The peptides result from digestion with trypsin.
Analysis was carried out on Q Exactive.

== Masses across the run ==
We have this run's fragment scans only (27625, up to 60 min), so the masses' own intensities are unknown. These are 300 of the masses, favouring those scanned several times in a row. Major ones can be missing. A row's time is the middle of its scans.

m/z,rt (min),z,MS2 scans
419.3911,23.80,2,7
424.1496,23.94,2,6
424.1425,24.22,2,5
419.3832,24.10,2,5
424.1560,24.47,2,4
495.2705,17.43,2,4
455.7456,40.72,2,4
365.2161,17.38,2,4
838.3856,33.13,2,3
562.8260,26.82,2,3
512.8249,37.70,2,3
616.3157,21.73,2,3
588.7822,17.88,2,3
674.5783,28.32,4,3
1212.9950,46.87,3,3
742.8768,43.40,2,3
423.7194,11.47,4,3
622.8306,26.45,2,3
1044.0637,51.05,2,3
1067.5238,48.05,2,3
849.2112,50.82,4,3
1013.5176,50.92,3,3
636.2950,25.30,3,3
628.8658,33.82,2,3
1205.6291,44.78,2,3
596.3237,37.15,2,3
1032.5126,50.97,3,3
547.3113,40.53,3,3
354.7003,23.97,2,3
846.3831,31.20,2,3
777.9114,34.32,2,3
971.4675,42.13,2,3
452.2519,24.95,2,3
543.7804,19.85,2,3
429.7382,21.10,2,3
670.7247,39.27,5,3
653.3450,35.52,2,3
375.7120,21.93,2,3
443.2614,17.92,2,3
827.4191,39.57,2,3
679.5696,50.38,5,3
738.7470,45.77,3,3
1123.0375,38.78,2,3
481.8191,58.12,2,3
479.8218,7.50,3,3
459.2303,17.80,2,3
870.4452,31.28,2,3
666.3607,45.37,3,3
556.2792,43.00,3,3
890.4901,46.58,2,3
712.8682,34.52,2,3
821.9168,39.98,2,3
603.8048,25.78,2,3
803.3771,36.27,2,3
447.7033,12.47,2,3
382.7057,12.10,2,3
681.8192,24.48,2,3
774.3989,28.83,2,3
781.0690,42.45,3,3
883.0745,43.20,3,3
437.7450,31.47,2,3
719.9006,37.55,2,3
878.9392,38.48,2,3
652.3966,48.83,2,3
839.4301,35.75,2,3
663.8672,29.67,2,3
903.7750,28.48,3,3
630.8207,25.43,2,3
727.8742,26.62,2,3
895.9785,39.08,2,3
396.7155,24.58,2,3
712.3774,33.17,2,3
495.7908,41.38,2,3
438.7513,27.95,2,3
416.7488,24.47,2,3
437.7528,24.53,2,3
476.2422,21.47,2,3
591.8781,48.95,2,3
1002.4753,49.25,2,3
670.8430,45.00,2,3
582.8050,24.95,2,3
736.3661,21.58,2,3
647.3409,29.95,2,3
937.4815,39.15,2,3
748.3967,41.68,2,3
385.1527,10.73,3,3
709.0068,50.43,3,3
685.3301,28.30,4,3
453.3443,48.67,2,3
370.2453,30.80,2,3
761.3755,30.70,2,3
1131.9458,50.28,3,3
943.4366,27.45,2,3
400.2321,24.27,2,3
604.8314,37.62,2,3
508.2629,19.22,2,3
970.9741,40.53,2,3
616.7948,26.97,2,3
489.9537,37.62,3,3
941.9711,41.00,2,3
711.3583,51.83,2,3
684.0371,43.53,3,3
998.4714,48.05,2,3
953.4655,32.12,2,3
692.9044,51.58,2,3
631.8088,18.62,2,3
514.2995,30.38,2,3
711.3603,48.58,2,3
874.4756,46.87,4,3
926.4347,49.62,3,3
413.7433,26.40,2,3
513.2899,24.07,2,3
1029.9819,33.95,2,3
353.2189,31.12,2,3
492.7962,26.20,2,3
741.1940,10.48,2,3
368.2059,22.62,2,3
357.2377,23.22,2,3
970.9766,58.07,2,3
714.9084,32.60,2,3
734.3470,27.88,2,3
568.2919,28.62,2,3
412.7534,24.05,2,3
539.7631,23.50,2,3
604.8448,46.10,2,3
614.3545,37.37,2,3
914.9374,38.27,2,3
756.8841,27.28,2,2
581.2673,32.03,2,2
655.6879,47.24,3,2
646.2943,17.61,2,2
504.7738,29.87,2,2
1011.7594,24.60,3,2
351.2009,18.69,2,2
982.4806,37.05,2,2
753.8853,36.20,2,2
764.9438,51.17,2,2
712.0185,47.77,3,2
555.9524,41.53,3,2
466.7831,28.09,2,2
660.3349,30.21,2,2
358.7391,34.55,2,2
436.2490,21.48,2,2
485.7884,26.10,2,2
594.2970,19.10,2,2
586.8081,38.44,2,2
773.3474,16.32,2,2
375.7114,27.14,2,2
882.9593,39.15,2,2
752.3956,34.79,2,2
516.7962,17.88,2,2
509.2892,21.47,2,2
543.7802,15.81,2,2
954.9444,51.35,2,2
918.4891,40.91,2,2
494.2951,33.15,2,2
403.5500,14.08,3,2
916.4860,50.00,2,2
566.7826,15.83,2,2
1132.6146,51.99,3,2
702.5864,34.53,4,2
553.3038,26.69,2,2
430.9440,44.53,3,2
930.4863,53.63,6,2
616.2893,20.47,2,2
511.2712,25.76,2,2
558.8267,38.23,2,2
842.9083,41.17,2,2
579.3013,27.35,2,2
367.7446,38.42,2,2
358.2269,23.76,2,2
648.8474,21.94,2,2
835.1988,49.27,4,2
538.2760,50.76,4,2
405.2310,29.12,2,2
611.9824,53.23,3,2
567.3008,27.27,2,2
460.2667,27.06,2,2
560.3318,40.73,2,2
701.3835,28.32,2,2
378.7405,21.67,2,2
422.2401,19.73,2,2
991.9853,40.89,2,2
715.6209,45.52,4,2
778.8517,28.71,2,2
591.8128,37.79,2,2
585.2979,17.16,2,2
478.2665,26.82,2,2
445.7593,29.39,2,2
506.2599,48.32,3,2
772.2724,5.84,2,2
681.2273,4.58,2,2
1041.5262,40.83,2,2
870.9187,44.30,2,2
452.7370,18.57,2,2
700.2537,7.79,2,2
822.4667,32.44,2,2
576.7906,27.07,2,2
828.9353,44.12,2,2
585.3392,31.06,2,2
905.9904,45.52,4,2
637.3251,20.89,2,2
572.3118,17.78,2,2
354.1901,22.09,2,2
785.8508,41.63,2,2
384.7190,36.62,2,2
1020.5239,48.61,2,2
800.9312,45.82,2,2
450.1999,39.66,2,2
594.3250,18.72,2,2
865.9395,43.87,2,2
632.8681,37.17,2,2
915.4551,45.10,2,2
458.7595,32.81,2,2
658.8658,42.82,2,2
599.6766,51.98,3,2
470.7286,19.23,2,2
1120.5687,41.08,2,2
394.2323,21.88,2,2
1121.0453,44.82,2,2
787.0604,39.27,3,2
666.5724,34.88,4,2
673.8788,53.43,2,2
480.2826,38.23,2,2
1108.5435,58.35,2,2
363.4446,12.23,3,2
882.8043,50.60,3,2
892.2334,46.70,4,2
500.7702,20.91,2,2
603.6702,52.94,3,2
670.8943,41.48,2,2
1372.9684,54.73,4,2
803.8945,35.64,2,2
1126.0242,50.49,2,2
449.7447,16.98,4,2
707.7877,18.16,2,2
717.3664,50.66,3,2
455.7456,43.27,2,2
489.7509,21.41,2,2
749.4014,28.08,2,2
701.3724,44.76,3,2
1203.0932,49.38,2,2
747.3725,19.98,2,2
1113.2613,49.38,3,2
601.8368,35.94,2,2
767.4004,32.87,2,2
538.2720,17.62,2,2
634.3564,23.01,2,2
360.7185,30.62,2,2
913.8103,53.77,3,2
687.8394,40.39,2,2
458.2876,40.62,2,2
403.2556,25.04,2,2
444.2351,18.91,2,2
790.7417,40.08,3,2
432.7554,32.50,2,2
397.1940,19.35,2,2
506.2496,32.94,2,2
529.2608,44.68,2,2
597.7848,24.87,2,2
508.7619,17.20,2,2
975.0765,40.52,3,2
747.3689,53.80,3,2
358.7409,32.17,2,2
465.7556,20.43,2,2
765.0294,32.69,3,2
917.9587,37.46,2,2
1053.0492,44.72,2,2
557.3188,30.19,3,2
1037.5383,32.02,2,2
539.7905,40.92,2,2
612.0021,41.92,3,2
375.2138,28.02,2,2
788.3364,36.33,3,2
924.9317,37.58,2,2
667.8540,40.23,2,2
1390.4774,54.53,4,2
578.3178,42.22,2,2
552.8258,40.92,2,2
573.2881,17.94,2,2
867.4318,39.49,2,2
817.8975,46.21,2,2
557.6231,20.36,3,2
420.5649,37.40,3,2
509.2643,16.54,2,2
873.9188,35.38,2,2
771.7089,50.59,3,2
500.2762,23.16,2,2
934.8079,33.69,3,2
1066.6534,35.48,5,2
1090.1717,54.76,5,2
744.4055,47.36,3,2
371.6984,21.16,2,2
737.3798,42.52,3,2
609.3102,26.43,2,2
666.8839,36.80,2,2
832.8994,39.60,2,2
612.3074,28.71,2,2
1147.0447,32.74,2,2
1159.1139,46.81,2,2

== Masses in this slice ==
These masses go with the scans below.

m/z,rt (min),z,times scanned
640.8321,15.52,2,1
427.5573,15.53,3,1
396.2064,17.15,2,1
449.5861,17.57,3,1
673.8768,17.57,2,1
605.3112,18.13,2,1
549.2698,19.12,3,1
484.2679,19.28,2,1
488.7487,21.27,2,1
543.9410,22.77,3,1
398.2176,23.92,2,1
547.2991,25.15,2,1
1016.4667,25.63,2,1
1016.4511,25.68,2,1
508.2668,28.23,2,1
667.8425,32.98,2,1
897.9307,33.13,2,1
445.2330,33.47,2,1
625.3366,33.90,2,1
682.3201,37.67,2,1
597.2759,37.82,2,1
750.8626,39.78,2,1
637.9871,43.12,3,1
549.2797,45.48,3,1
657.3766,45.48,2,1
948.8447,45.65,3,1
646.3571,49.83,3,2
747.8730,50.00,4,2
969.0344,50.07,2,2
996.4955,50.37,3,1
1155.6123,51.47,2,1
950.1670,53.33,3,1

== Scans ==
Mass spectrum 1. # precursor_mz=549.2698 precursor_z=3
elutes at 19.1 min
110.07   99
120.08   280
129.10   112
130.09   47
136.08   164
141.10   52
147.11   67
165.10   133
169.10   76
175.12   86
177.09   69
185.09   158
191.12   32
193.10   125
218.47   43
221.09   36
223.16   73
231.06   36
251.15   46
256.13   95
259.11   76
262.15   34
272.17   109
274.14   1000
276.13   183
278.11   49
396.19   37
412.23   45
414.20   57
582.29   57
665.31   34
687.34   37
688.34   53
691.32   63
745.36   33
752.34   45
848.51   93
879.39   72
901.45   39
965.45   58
Ion assignments:
110.07,immonium H
129.10,y1-H2O+
130.09,y1-NH3+
136.08,immonium Y
141.10,a2+
147.11,y1+
169.10,b2+
256.13,b3+
396.19,b5-H2O+
412.23,y3+
414.20,b5+
582.29,b7+
745.36,y6+
901.45,b10+
965.45,y8+
Proposed peptides:
1. PASASPAVGYM[Oxidation]SVHQK (99%)

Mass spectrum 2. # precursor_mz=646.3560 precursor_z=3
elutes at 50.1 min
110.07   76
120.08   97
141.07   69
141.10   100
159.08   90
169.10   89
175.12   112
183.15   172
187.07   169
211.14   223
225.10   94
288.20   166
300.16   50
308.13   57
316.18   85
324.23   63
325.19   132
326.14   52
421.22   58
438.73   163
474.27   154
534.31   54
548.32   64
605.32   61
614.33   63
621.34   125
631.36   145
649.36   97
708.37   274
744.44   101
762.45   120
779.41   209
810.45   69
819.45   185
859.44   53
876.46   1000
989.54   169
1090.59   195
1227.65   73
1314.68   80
Ion assignments:
110.07,immonium H
120.08,immonium F
141.10,internal-PA-CO
159.08,a2+
169.10,internal-PA
175.12,y1+
183.15,internal-LP-CO
187.07,b2+
211.14,internal-LP
225.10,internal-SH
288.20,y2+
300.16,b3+
308.13,internal-SHT-H2O
324.23,internal-LPL
326.14,internal-SHT
438.73,y8++
474.27,y4+
548.32,internal-PLLSH
605.32,y11-H2O++
614.33,y11++
621.34,y5+
649.36,internal-PLLSHT
708.37,y6+
779.41,y7+
810.45,y15-H2O++
819.45,y15++
859.44,y8-NH3+
876.46,y8+
989.54,y9+
1090.59,y10+
1227.65,y11+
1314.68,y12+
Proposed peptides:
1. ADLPLLSHTLPASFGELR (99%)

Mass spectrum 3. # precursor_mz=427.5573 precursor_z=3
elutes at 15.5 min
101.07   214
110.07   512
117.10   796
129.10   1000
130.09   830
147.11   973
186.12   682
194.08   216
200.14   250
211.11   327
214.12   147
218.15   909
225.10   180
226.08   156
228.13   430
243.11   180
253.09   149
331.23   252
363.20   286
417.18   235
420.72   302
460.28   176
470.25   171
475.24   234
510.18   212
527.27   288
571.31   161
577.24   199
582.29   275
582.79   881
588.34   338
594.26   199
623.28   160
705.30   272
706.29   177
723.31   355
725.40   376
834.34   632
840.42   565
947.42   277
Ion assignments:
101.07,immonium Q
110.07,immonium H
129.10,y1-H2O+
130.09,y1-NH3+
147.11,y1+
186.12,internal-NV-CO
200.14,a2+
211.11,b2-NH3+
214.12,internal-NV
218.15,y2+
225.10,internal-DH-CO
228.13,b2+
243.11,internal-QN
253.09,internal-DH
331.23,y3+
363.20,y6++
420.72,y7++
460.28,y4+
470.25,y8++
527.27,y9++
571.31,y5-NH3+
582.29,y10-H2O++
582.79,y10-NH3++
588.34,y5+
725.40,y6+
840.42,y7+
Proposed peptides:
1. VQNVDHQEIAK (99%)

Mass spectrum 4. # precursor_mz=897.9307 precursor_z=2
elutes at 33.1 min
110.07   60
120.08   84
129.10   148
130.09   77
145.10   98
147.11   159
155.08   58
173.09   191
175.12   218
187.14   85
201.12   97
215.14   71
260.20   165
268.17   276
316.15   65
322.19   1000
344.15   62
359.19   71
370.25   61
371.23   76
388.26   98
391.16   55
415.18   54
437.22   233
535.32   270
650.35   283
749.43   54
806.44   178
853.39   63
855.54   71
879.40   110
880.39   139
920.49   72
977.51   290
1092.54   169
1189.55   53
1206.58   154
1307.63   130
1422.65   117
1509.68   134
Ion assignments:
120.08,immonium F
129.10,y1-H2O+
130.09,y1-NH3+
145.10,a2+
147.11,y1+
155.08,b2-H2O+
173.09,b2+
187.14,internal-TL-CO
201.12,internal-LS
215.14,internal-TL
260.20,y2+
268.17,b3-H2O+
316.15,internal-LSD
370.25,y3-H2O+
371.23,y3-NH3+
388.26,y3+
391.16,internal-DFQ
535.32,y4+
650.35,y5+
749.43,y6+
806.44,y7+
920.49,y8+
977.51,y9+
1092.54,y10+
1189.55,y11-NH3+
1206.58,y11+
1307.63,y12+
1422.65,y13+
1509.68,y14+
Proposed peptides:
1. ATLSDTNDGNGVDFQLK (99%)

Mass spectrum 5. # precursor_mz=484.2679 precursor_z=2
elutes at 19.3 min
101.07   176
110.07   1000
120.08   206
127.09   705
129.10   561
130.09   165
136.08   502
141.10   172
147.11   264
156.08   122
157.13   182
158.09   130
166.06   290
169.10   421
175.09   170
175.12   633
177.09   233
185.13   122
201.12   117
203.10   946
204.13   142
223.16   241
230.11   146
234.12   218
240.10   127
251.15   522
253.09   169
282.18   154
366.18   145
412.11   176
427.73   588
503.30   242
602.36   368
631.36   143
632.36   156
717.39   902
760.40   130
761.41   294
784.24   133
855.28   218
Ion assignments:
110.07,immonium H
158.09,y1-NH3+
175.12,y1+
223.16,a2+
251.15,b2+
366.18,b3+
427.73,y7++
503.30,y4+
602.36,y5+
717.39,y6+
Proposed peptides:
1. LHDVLTNR (85%)

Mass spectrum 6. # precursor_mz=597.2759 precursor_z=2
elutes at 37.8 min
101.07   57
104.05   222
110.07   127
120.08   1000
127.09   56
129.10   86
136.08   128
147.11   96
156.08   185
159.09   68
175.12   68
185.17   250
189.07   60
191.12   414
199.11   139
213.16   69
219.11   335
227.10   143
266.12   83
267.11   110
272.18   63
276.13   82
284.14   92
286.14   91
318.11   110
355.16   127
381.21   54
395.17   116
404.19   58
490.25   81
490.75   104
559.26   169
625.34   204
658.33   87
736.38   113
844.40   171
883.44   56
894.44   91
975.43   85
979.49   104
Ion assignments:
101.07,immonium Q
104.05,immonium M
110.07,immonium H
120.08,immonium F
156.08,y1+
189.07,internal-MG
191.12,a2+
219.11,b2+
266.12,y2-H2O+
267.11,y2-NH3+
276.13,internal-FQ
284.14,y2+
286.14,internal-GEV
318.11,internal-MGE
395.17,y3-NH3+
404.19,internal-FQQ
559.26,y4+
658.33,y5+
844.40,y7+
975.43,y8+
Proposed peptides:
1. FAMGEVFQQH (99%)

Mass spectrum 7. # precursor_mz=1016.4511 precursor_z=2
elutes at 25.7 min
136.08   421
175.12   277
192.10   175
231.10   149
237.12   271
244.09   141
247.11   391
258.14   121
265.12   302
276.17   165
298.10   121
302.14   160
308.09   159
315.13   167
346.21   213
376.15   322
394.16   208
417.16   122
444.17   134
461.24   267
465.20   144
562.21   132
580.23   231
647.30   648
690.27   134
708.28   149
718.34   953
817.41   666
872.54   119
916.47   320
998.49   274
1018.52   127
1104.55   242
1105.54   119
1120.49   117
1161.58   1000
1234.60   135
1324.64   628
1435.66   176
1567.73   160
Ion assignments:
136.08,immonium Y
231.10,internal-TE
237.12,a2+
244.09,internal-DQ
247.11,b2-H2O+
258.14,y2-NH3+
265.12,b2+
302.14,internal-TEA
315.13,internal-ADQ
346.21,y3+
376.15,b3-H2O+
394.16,b3+
417.16,internal-TEAD
444.17,internal-EADQ
461.24,y4+
465.20,b4+
562.21,b5-H2O+
580.23,b5+
647.30,y6+
690.27,b6-H2O+
708.28,b6+
718.34,y7+
817.41,y8+
916.47,y9+
1104.55,y11+
1161.58,y12+
1324.64,y13+
1435.66,y14-NH3+
1567.73,y15+
Proposed peptides:
1. YTEADQYGSTVVAGEDAQK (90%)

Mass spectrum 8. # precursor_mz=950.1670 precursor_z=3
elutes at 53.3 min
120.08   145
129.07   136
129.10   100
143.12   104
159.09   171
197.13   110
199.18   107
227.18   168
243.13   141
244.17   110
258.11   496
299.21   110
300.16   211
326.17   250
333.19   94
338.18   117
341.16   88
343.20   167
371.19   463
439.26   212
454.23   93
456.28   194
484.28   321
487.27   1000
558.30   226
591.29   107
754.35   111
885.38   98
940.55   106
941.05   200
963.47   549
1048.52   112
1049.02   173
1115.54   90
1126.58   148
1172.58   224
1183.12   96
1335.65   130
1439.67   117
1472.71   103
Ion assignments:
129.07,b2+
129.10,y1-H2O+
159.09,immonium W
197.13,internal-PV
199.18,internal-LL-CO
227.18,internal-LL
243.13,internal-EL
258.11,b3+
300.16,internal-GEL
326.17,internal-PVE
333.19,y2+
341.16,internal-PGW
343.20,a4+
371.19,b4+
439.26,internal-IPVE
454.23,internal-PVEQ
456.28,a5+
484.28,b5+
487.27,y4+
558.30,y5+
591.29,internal-PVEQH
963.47,y17++
1048.52,y19++
1049.02,y19++ isotope
1126.58,y21++
1172.58,y11+
1183.12,y22++
1335.65,y12+
1472.71,y13+
Proposed peptides:
1. AGELLLGVGIPVEQHYGPMSEIAPGWK (99%)

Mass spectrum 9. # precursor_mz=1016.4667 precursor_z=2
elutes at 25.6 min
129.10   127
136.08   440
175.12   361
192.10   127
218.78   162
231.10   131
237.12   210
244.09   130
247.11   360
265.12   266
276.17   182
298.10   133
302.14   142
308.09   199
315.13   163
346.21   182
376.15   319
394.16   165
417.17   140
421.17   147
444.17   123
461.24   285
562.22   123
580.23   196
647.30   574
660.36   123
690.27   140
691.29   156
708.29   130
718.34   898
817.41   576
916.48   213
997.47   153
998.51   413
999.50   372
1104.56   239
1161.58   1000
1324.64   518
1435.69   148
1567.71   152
The same precursor as scan 7 and at about the same time. The peaks in common include scan 7's y4+, y6+, y7+, y8+, y9+, y11+, y12+ and y13+.
Ion assignments:
129.10,y1-H2O+
136.08,immonium Y
231.10,internal-TE
237.12,a2+
244.09,internal-DQ
247.11,b2-H2O+
265.12,b2+
302.14,internal-TEA
315.13,internal-ADQ
346.21,y3+
376.15,b3-H2O+
394.16,b3+
417.17,internal-TEAD
444.17,internal-EADQ
461.24,y4+
562.22,b5-H2O+
580.23,b5+
647.30,y6+
690.27,b6-H2O+
708.29,b6+
718.34,y7+
817.41,y8+
916.48,y9+
1104.56,y11+
1161.58,y12+
1324.64,y13+
1435.69,y14-NH3+
Proposed peptides:
1. YTEADQYGSTVVAGEDAQK (99%)

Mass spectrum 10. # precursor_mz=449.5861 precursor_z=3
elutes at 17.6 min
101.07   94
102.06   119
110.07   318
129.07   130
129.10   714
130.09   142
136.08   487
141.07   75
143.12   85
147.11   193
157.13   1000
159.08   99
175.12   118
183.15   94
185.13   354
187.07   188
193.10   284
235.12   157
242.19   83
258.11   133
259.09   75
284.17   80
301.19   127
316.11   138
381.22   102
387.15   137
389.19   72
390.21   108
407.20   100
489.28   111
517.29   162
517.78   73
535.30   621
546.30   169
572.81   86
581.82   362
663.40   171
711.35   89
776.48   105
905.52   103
Ion assignments:
101.07,internal-AG-CO
102.06,immonium E
110.07,immonium H
129.07,internal-AG
129.10,y1-H2O+
130.09,y1-NH3+
147.11,y1+
157.13,a2+
159.08,internal-GE-CO
185.13,b2+
187.07,internal-GE
235.12,internal-PH
242.19,internal-LK
258.11,internal-AGE
259.09,internal-EE
284.17,y2+
316.11,internal-GEE
381.22,y3+
387.15,internal-AGEE
389.19,internal-PGPH
517.78,y9++
535.30,y5+
546.30,y10++
572.81,y11-H2O++
581.82,y11++
663.40,y6+
776.48,y7+
905.52,y8+
Proposed peptides:
1. ALAGEELKPGPHK (99%)

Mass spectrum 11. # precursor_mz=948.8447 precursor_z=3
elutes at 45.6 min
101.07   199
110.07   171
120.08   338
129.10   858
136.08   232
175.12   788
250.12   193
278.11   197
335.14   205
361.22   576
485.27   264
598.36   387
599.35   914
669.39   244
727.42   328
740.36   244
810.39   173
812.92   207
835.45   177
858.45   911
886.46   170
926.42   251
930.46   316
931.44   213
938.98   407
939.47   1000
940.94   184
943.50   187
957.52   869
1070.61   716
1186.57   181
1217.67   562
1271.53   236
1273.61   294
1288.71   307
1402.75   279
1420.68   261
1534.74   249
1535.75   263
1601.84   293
Ion assignments:
101.07,immonium Q
120.08,immonium F
175.12,y1+
485.27,b5+
598.36,b6+
599.35,y5+
669.39,b7+
727.42,y6+
Proposed peptides:
1. KVDAAIAAGDKEAAQTAFLVM[Oxidation]QPLVDR (60%)

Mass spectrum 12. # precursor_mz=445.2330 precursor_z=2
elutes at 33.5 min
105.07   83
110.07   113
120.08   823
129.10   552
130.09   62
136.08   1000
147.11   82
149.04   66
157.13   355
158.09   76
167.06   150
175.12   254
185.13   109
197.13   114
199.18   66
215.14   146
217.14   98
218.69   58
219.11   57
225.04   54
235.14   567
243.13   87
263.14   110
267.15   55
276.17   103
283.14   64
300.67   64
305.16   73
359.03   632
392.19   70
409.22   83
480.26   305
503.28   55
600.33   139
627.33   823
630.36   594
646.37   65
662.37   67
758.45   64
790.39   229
Ion assignments:
120.08,immonium F
136.08,immonium Y
158.09,y1-NH3+
175.12,y1+
219.11,internal-FA
235.14,a2+
263.14,b2+
305.16,y2-NH3+
409.22,y3+
480.26,y4+
627.33,y5+
790.39,y6+
Proposed peptides:
1. VYFASFR (99%)

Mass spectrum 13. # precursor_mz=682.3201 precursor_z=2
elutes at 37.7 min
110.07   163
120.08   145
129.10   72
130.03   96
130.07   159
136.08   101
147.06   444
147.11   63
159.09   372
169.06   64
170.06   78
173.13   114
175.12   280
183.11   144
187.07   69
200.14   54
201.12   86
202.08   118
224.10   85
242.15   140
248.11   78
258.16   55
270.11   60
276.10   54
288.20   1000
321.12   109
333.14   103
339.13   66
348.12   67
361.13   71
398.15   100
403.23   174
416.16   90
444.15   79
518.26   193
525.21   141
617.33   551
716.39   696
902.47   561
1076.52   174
Ion assignments:
159.09,immonium W
169.06,b2-H2O+
175.12,y1+
187.07,b2+
248.11,internal-TC[Propionamide]-CO
270.11,b3-H2O+
276.10,internal-TC[Propionamide]
288.20,y2+
333.14,internal-C[Propionamide]W-CO
361.13,internal-C[Propionamide]W
403.23,y3+
444.15,b4-H2O+
518.26,y4+
617.33,y5+
716.39,y6+
902.47,y7+
1076.52,y8+
Proposed peptides:
1. EGTC[Propionamide]WVVDDIR (99%)

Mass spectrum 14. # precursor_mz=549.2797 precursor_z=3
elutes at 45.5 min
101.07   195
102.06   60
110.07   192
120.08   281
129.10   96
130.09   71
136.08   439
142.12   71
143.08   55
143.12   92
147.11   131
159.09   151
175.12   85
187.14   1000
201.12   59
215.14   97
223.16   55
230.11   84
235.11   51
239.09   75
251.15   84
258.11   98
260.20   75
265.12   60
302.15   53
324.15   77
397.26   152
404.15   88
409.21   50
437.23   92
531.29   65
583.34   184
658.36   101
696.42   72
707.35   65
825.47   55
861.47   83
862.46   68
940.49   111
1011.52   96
Ion assignments:
101.07,immonium Q
102.06,immonium E
110.07,immonium H
129.10,y1-H2O+
130.09,y1-NH3+
136.08,immonium Y
147.11,y1+
159.09,immonium W
187.14,a2+
215.14,b2+
223.16,internal-HI-CO
230.11,internal-QE-CO
235.11,internal-YA
251.15,internal-HI
258.11,internal-QE
260.20,y2+
324.15,internal-WH
397.26,y3+
437.23,internal-IWH
583.34,y4+
696.42,y5+
707.35,y11-H2O++
825.47,y6+
940.49,y7+
1011.52,y8+
Proposed peptides:
1. TIQEYADEIWHIK (99%)

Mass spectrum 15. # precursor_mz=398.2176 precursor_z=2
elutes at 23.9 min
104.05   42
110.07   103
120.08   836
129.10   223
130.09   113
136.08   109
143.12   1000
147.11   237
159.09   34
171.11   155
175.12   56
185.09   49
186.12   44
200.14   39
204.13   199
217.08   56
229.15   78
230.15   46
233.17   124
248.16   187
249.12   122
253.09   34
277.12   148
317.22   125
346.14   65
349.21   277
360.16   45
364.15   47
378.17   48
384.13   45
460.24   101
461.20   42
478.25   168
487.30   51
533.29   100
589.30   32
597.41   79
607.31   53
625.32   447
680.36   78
Ion assignments:
120.08,immonium F
129.10,y1-H2O+
130.09,y1-NH3+
143.12,a2+
147.11,y1+
171.11,b2+
230.15,y2-H2O+
248.16,y2+
249.12,internal-FE-CO
277.12,internal-FE
349.21,y3+
360.16,internal-FET-H2O
378.17,internal-FET
460.24,y4-H2O+
478.25,y4+
607.31,y5-H2O+
625.32,y5+
Proposed peptides:
1. GLFETTK (99%)

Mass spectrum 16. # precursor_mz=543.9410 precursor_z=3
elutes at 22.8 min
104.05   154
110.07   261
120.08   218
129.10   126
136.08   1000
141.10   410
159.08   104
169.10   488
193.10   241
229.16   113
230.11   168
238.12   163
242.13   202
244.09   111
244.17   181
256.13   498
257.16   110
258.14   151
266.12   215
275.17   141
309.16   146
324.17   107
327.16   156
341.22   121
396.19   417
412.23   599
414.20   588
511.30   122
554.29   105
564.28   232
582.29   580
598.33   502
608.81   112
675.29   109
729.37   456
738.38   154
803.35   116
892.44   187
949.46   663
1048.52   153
Against scan 1, the neutral mass is about 15.99 Da lighter. Shared peaks include scan 1's b2+, b3+, b5+, b7+ and y3+. Moved by the same mass: scan 1's y6+ to 729.37, y8+ to 949.46.
Ion assignments:
104.05,immonium M
110.07,immonium H
129.10,y1-H2O+
136.08,immonium Y
141.10,a2+
159.08,internal-AS
169.10,b2+
230.11,internal-ASA
238.12,b3-H2O+
256.13,b3+
257.16,y2-H2O+
258.14,y2-NH3+
266.12,internal-HQ
275.17,y2+
309.16,b4-H2O+
324.17,internal-SVH
327.16,b4+
396.19,b5-H2O+
412.23,y3+
414.20,b5+
511.30,y4+
554.29,a7+
564.28,b7-H2O+
582.29,b7+
598.33,y5+
608.81,y11++
729.37,y6+
738.38,b9+
892.44,y7+
949.46,y8+
1048.52,y9+
Proposed peptides:
1. PASASPAVGYMSVHQK (99%)

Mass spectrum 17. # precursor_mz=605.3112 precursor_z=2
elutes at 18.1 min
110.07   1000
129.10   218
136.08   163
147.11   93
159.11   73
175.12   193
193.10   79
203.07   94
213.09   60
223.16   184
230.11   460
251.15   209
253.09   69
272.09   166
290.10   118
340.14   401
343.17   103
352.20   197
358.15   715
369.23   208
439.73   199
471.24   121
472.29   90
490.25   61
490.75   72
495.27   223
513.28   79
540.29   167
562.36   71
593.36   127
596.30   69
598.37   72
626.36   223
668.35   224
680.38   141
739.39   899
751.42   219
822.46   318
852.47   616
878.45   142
Ion assignments:
110.07,immonium H
136.08,immonium Y
175.12,y1+
193.10,a2+
223.16,internal-HL-CO
251.15,internal-HL
340.14,b3-H2O+
352.20,y3-NH3+
358.15,b3+
369.23,y3+
471.24,b4+
495.27,y9++
540.29,y5+
596.30,prec-H2O++
668.35,y6+
739.39,y7+
852.47,y8+
Proposed peptides:
1. GYHLAQGNPPR (99%)

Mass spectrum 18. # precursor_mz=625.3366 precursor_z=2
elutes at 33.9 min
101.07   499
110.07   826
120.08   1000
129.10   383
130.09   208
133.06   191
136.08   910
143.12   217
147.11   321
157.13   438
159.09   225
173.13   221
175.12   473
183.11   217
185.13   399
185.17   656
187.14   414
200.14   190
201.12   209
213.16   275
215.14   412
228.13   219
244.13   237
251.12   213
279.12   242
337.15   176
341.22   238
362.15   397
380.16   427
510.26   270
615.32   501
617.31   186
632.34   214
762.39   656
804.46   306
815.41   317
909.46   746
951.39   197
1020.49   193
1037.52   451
Ion assignments:
101.07,immonium Q
120.08,immonium F
185.17,a2+
213.16,b2+
244.13,y2+
341.22,b3+
510.26,y8-H2O++
615.32,y5+
762.39,y6+
909.46,y7+
1020.49,y8-NH3+
1037.52,y8+
Proposed peptides:
1. IVQFFSQRPQ (99%)

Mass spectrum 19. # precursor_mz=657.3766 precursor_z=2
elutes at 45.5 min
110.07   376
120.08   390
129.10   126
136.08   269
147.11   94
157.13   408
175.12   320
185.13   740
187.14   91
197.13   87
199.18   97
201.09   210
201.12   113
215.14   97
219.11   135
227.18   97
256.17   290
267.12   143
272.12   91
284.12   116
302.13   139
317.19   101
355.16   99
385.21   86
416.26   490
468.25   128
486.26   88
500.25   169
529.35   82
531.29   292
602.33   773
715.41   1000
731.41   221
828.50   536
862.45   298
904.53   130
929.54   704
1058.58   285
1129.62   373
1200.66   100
Ion assignments:
157.13,a2+
175.12,y1+
185.13,b2+
187.14,internal-TL-CO
197.13,internal-TL-H2O
199.18,internal-LL-CO
201.09,internal-AE
215.14,internal-TL
227.18,internal-LL
256.17,b3+
272.12,internal-AAE
284.12,internal-AET-H2O
302.13,internal-AET
317.19,y3+
385.21,b4+
416.26,y4+
468.25,b5-H2O+
486.26,b5+
531.29,y5+
602.33,y6+
715.41,y7+
828.50,y8+
929.54,y9+
1058.58,y10+
1129.62,y11+
1200.66,y12+
Proposed peptides:
1. LAAETLLADVAAR (99%)

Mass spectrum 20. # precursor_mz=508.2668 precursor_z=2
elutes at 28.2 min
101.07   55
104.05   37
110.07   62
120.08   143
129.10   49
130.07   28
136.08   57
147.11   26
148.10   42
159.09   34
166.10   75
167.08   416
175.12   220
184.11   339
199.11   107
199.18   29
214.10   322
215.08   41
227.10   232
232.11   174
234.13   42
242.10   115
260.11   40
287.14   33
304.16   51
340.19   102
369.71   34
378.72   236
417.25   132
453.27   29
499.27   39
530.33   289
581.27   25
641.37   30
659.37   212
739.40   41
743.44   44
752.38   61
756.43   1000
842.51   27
Ion assignments:
101.07,a1+
104.05,immonium M
175.12,y1+
199.11,internal-PE-CO
227.10,internal-PE
232.11,a2+
242.10,b2-H2O+
260.11,b2+
287.14,y2-NH3+
304.16,y2+
340.19,internal-PEI
369.71,y6-H2O++
378.72,y6++
417.25,y3+
499.27,prec-H2O++
530.33,y4+
581.27,b5-H2O+
641.37,y5-H2O+
659.37,y5+
739.40,y6-NH3+
756.43,y6+
Proposed peptides:
1. QMPEIIER (99%)

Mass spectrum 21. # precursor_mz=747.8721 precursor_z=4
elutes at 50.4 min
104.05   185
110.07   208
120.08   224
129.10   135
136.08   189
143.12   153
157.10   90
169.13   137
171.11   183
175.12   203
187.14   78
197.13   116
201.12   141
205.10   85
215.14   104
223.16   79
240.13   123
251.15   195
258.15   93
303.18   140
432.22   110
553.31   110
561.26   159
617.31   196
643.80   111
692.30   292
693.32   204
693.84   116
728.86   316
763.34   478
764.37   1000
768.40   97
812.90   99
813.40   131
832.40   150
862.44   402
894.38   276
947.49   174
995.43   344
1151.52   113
Ion assignments:
104.05,immonium M
110.07,immonium H
120.08,immonium F
129.10,internal-GV-CO
136.08,immonium Y
143.12,internal-VA-CO
157.10,internal-GV
169.13,internal-PV-CO
171.11,internal-VA
175.12,y1+
197.13,internal-PV
201.12,internal-VT
223.16,a2+
240.13,internal-AAP
251.15,b2+
258.15,internal-GVT
303.18,y2+
432.22,y3+
561.26,y4+
643.80,b10++
692.30,y5+
728.86,b12++
763.34,y6+
764.37,b13++
812.90,b14++
813.40,b14++ isotope
862.44,b15++
894.38,y7+
947.49,b17++
995.43,y8+
1151.52,y10+
Proposed peptides:
1. HLEFFNTHPYVAAPVLGVTMAMEEQR with an M+1 precursor (99%)

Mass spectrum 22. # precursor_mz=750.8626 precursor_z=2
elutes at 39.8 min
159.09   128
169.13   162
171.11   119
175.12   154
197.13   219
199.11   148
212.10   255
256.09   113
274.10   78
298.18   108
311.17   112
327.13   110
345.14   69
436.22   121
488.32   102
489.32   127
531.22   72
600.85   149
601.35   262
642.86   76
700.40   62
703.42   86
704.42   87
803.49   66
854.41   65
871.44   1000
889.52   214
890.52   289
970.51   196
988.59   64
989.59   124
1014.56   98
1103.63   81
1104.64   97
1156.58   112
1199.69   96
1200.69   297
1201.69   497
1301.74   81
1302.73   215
Ion assignments:
159.09,immonium W
175.12,y1+
256.09,b3-H2O+
274.10,b3+
327.13,b4-H2O+
345.14,b4+
436.22,y7++
531.22,b5+
854.41,y7-NH3+
871.44,y7+
970.51,y8+
1156.58,y9+
Proposed peptides:
1. GDTAWVPPEMIER (90%)

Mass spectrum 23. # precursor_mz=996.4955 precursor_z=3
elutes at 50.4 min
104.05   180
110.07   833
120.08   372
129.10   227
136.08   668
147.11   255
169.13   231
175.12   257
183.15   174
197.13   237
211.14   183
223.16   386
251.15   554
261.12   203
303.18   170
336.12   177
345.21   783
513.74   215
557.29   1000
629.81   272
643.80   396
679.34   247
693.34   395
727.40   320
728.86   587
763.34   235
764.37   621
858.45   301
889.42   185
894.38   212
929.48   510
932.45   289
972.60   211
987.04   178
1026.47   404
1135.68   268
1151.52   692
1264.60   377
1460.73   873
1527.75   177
Ion assignments:
104.05,immonium M
110.07,immonium H
120.08,immonium F
136.08,immonium Y
169.13,internal-PV-CO
175.12,y1+
197.13,internal-PV
223.16,a2+
251.15,b2+
261.12,internal-PY
303.18,y2+
513.74,b8++
643.80,b10++
693.34,b11++
728.86,b12++
763.34,y6+
764.37,b13++
889.42,b7+
894.38,y7+
1026.47,b8+
1151.52,y10+
1264.60,y11+
1460.73,y13+
1527.75,b13+
Proposed peptides:
1. HLEFFNTHPYVAAPVLGVTMAMEEQR (99%)

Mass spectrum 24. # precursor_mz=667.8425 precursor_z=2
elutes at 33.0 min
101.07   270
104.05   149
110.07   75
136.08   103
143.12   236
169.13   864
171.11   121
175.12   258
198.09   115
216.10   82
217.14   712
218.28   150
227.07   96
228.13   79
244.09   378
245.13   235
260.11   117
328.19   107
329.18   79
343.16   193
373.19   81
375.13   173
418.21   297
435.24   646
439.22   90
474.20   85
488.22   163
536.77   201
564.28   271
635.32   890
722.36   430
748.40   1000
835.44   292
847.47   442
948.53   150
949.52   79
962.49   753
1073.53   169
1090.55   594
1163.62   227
Ion assignments:
101.07,immonium Q
104.05,immonium M
136.08,immonium Y
175.12,y1+
216.10,internal-QD-CO
217.14,a2+
244.09,internal-QD
245.13,b2+
260.11,internal-MQ
328.19,internal-DVI
343.16,internal-QDV
373.19,b3+
375.13,internal-MQD
418.21,y3-NH3+
435.24,y3+
474.20,internal-MQDV
488.22,b4+
536.77,y9-H2O++
564.28,y4+
635.32,y5+
748.40,y6+
847.47,y7+
962.49,y8+
1073.53,y9-NH3+
1090.55,y9+
Proposed peptides:
1. LMQDVIAEPYR (99%)

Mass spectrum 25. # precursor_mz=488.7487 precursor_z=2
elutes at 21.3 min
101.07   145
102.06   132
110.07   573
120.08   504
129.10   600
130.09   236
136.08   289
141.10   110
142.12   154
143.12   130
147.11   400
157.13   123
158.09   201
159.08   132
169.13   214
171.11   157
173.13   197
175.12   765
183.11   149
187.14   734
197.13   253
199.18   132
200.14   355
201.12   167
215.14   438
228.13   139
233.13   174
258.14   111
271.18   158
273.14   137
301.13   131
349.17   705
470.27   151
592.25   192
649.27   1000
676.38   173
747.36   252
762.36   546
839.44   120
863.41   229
Ion assignments:
143.12,internal-IG-CO
158.09,y1-NH3+
171.11,internal-IG
175.12,y1+
187.14,a2+
197.13,b2-H2O+
215.14,b2+
228.13,internal-IGG
349.17,y2+
592.25,y5+
649.27,y6+
762.36,y7+
863.41,y8+
Proposed peptides:
1. ITIGGADC[Propionamide]R (99%)

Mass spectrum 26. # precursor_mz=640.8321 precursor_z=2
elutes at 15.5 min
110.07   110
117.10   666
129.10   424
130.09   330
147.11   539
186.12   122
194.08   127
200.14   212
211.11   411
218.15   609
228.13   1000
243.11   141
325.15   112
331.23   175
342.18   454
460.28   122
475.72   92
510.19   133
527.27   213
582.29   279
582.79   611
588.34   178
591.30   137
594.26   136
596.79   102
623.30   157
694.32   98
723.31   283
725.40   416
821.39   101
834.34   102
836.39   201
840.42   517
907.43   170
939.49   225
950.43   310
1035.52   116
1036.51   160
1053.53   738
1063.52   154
Same neutral mass as scan 3, at another charge and at about the same time. Shared peaks include scan 3's y1+, y2+, y3+, y4+, y5+, y6+, y7+ and y9++.
Ion assignments:
110.07,immonium H
129.10,y1-H2O+
130.09,y1-NH3+
147.11,y1+
200.14,a2+
211.11,b2-NH3+
218.15,y2+
228.13,b2+
243.11,internal-QN
325.15,b3-NH3+
331.23,y3+
342.18,b3+
460.28,y4+
475.72,b8++
527.27,y9++
582.29,y10-H2O++
582.79,y10-NH3++
588.34,y5+
591.30,y10++
725.40,y6+
821.39,b7+
840.42,y7+
939.49,y8+
950.43,b8+
1035.52,y9-H2O+
1036.51,y9-NH3+
1053.53,y9+
1063.52,b9+
Proposed peptides:
1. VQNVDHQEIAK (99%)

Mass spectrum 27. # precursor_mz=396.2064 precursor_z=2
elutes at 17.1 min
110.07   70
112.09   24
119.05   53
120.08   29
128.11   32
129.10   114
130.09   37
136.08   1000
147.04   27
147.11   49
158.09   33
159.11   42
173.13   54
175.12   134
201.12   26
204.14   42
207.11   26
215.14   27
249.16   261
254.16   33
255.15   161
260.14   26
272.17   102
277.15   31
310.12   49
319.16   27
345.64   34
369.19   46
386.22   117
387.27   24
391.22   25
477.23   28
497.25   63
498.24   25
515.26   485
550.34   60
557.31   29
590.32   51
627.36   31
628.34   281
Ion assignments:
112.09,immonium R-NH3
136.08,immonium Y
158.09,y1-NH3+
175.12,y1+
207.11,a2+
557.31,y5+
628.34,y6+
Proposed peptides:
1. YAPDAVR (45%)
2. YLGEGPR (20%)
More than one sequence is compatible with the scan.

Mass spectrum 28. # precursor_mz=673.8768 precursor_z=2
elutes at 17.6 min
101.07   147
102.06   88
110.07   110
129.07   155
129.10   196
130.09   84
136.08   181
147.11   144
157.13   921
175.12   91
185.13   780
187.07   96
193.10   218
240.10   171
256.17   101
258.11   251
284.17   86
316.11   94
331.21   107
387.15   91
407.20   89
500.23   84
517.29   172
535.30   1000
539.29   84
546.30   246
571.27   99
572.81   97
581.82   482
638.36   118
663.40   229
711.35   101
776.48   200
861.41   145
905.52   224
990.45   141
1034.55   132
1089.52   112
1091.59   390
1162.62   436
The same neutral mass as scan 10, at another charge and at about the same time. Recurring here: scan 10's y1+, y2+, y5+, y6+, y7+, y8+, y10++ and y11++.
Ion assignments:
101.07,internal-AG-CO
102.06,immonium E
110.07,immonium H
129.07,internal-AG
129.10,y1-H2O+
130.09,y1-NH3+
147.11,y1+
157.13,a2+
185.13,b2+
187.07,internal-GE
240.10,internal-AGE-H2O
256.17,b3+
258.11,internal-AGE
284.17,y2+
316.11,internal-GEE
387.15,internal-AGEE
535.30,y5+
546.30,y10++
571.27,b6+
572.81,y11-H2O++
581.82,y11++
638.36,y12++
663.40,y6+
776.48,y7+
905.52,y8+
1034.55,y9+
1091.59,y10+
1162.62,y11+
Proposed peptides:
1. ALAGEELKPGPHK (99%)

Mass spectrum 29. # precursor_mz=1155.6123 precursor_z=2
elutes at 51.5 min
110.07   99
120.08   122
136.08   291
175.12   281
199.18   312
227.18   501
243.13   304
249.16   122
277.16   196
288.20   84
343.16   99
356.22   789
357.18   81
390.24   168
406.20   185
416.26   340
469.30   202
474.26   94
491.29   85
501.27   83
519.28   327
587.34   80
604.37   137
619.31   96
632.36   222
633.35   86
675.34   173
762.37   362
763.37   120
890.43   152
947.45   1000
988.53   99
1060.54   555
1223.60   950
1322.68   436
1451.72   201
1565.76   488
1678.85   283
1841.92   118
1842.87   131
Ion assignments:
136.08,immonium Y
175.12,y1+
199.18,a2+
227.18,b2+
243.13,internal-LE
249.16,internal-LY-CO
277.16,internal-LY
288.20,y2+
343.16,internal-NEV
356.22,b3+
357.18,internal-LNE
390.24,internal-LYL
406.20,internal-ELY
416.26,y3+
469.30,b4+
519.28,internal-LELY
604.37,a5+
632.36,b5+
675.34,y6+
762.37,y7+
890.43,y8+
947.45,y9+
988.53,b8+
1060.54,y10+
1223.60,y11+
1322.68,y12+
1451.72,y13+
1565.76,y14+
1678.85,y15+
1841.92,y16+
Proposed peptides:
1. ILELYLNEVYLGQSGSDQIR (90%)

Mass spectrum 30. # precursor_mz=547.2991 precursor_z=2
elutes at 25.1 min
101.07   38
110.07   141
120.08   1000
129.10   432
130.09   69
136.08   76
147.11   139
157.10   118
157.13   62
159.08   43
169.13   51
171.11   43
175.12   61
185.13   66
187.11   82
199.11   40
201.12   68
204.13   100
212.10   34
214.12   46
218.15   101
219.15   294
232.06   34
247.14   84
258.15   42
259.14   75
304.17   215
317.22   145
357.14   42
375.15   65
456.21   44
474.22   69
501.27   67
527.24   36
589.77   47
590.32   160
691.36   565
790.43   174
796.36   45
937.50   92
Ion assignments:
120.08,immonium F
129.10,a2+
130.09,y1-NH3+
147.11,y1+
157.10,b2+
159.08,internal-TG
171.11,internal-VA
201.12,y2-NH3+
218.15,y2+
219.15,internal-VF-CO
247.14,internal-VF
258.15,y5-H2O++
304.17,b3+
317.22,y3+
375.15,internal-TGSE
691.36,y7+
790.43,y8+
937.50,y9+
Proposed peptides:
1. GVFVTGSEVAK (99%)

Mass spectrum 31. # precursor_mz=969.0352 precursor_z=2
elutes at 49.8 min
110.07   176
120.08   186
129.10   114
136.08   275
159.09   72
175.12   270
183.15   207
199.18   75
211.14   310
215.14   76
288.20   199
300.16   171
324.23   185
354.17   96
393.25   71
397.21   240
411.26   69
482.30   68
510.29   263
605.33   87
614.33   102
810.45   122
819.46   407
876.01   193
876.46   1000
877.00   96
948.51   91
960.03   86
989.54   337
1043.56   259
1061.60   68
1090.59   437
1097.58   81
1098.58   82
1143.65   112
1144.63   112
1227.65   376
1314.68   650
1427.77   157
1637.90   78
The same neutral mass as scan 2, at another charge and at about the same time. The peaks in common include scan 2's y2+, y8+, y9+, y10+, y11+, y11++, y12+ and y15++.
Ion assignments:
110.07,immonium H
120.08,immonium F
175.12,y1+
183.15,internal-LP-CO
211.14,internal-LP
215.14,internal-TL
288.20,y2+
300.16,b3+
324.23,internal-LPL
397.21,b4+
411.26,internal-PLLS
482.30,a5+
510.29,b5+
605.33,y11-H2O++
614.33,y11++
810.45,y15-H2O++
819.46,y15++
876.46,y8+
948.51,b9+
960.03,prec-H2O++
989.54,y9+
1061.60,b10+
1090.59,y10+
1227.65,y11+
1314.68,y12+
1427.77,y13+
1637.90,y15+
Proposed peptides:
1. ADLPLLSHTLPASFGELR (99%)

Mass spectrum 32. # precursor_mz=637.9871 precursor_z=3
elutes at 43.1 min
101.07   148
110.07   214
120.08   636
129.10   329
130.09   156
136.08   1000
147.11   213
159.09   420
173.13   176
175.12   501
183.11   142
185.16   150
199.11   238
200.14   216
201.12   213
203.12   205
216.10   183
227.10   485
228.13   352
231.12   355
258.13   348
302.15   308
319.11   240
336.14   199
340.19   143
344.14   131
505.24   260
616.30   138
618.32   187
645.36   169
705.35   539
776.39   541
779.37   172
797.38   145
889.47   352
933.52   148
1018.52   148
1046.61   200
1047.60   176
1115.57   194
Ion assignments:
101.07,a1+
120.08,immonium F
136.08,immonium Y
173.13,internal-VT-CO
175.12,y1+
183.11,internal-VT-H2O
199.11,internal-PE-CO
200.14,a2+
201.12,internal-VT
216.10,internal-NT
227.10,internal-PE
228.13,b2+
340.19,internal-PEL
505.24,y4+
616.30,b6-H2O+
618.32,y5+
705.35,y6+
776.39,y7+
779.37,b7-H2O+
797.38,b7+
889.47,y8+
1018.52,y9+
1115.57,y10+
Proposed peptides:
1. QVTGTFYPELASLNTDR (99%)

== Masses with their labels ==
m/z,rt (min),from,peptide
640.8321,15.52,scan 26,VQNVDHQEIAK
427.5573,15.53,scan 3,VQNVDHQEIAK
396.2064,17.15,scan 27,YAPDAVR (only a guess)
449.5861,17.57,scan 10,ALAGEELKPGPHK
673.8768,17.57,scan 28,ALAGEELKPGPHK
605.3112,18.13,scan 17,GYHLAQGNPPR
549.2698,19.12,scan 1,PASASPAVGYM[Oxidation]SVHQK
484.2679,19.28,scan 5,LHDVLTNR
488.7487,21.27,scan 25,ITIGGADC[Propionamide]R
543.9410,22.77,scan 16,PASASPAVGYMSVHQK
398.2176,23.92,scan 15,GLFETTK
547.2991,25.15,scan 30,GVFVTGSEVAK
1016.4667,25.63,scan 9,YTEADQYGSTVVAGEDAQK
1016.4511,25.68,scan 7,YTEADQYGSTVVAGEDAQK
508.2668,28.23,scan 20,QMPEIIER
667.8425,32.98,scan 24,LMQDVIAEPYR
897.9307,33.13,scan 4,ATLSDTNDGNGVDFQLK
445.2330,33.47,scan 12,VYFASFR
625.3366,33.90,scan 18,IVQFFSQRPQ
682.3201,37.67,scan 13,EGTC[Propionamide]WVVDDIR
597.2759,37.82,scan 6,FAMGEVFQQH
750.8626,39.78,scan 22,GDTAWVPPEMIER
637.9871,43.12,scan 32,QVTGTFYPELASLNTDR
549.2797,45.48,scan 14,TIQEYADEIWHIK
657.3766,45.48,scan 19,LAAETLLADVAAR
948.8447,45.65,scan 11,KVDAAIAAGDKEAAQTAFLVM[Oxidation]QPLVDR (uncertain)
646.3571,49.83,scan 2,ADLPLLSHTLPASFGELR
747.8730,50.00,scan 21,HLEFFNTHPYVAAPVLGVTMAMEEQR with an M+1 precursor
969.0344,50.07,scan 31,ADLPLLSHTLPASFGELR
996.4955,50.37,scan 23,HLEFFNTHPYVAAPVLGVTMAMEEQR
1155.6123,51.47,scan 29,ILELYLNEVYLGQSGSDQIR
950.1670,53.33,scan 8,AGELLLGVGIPVEQHYGPMSEIAPGWK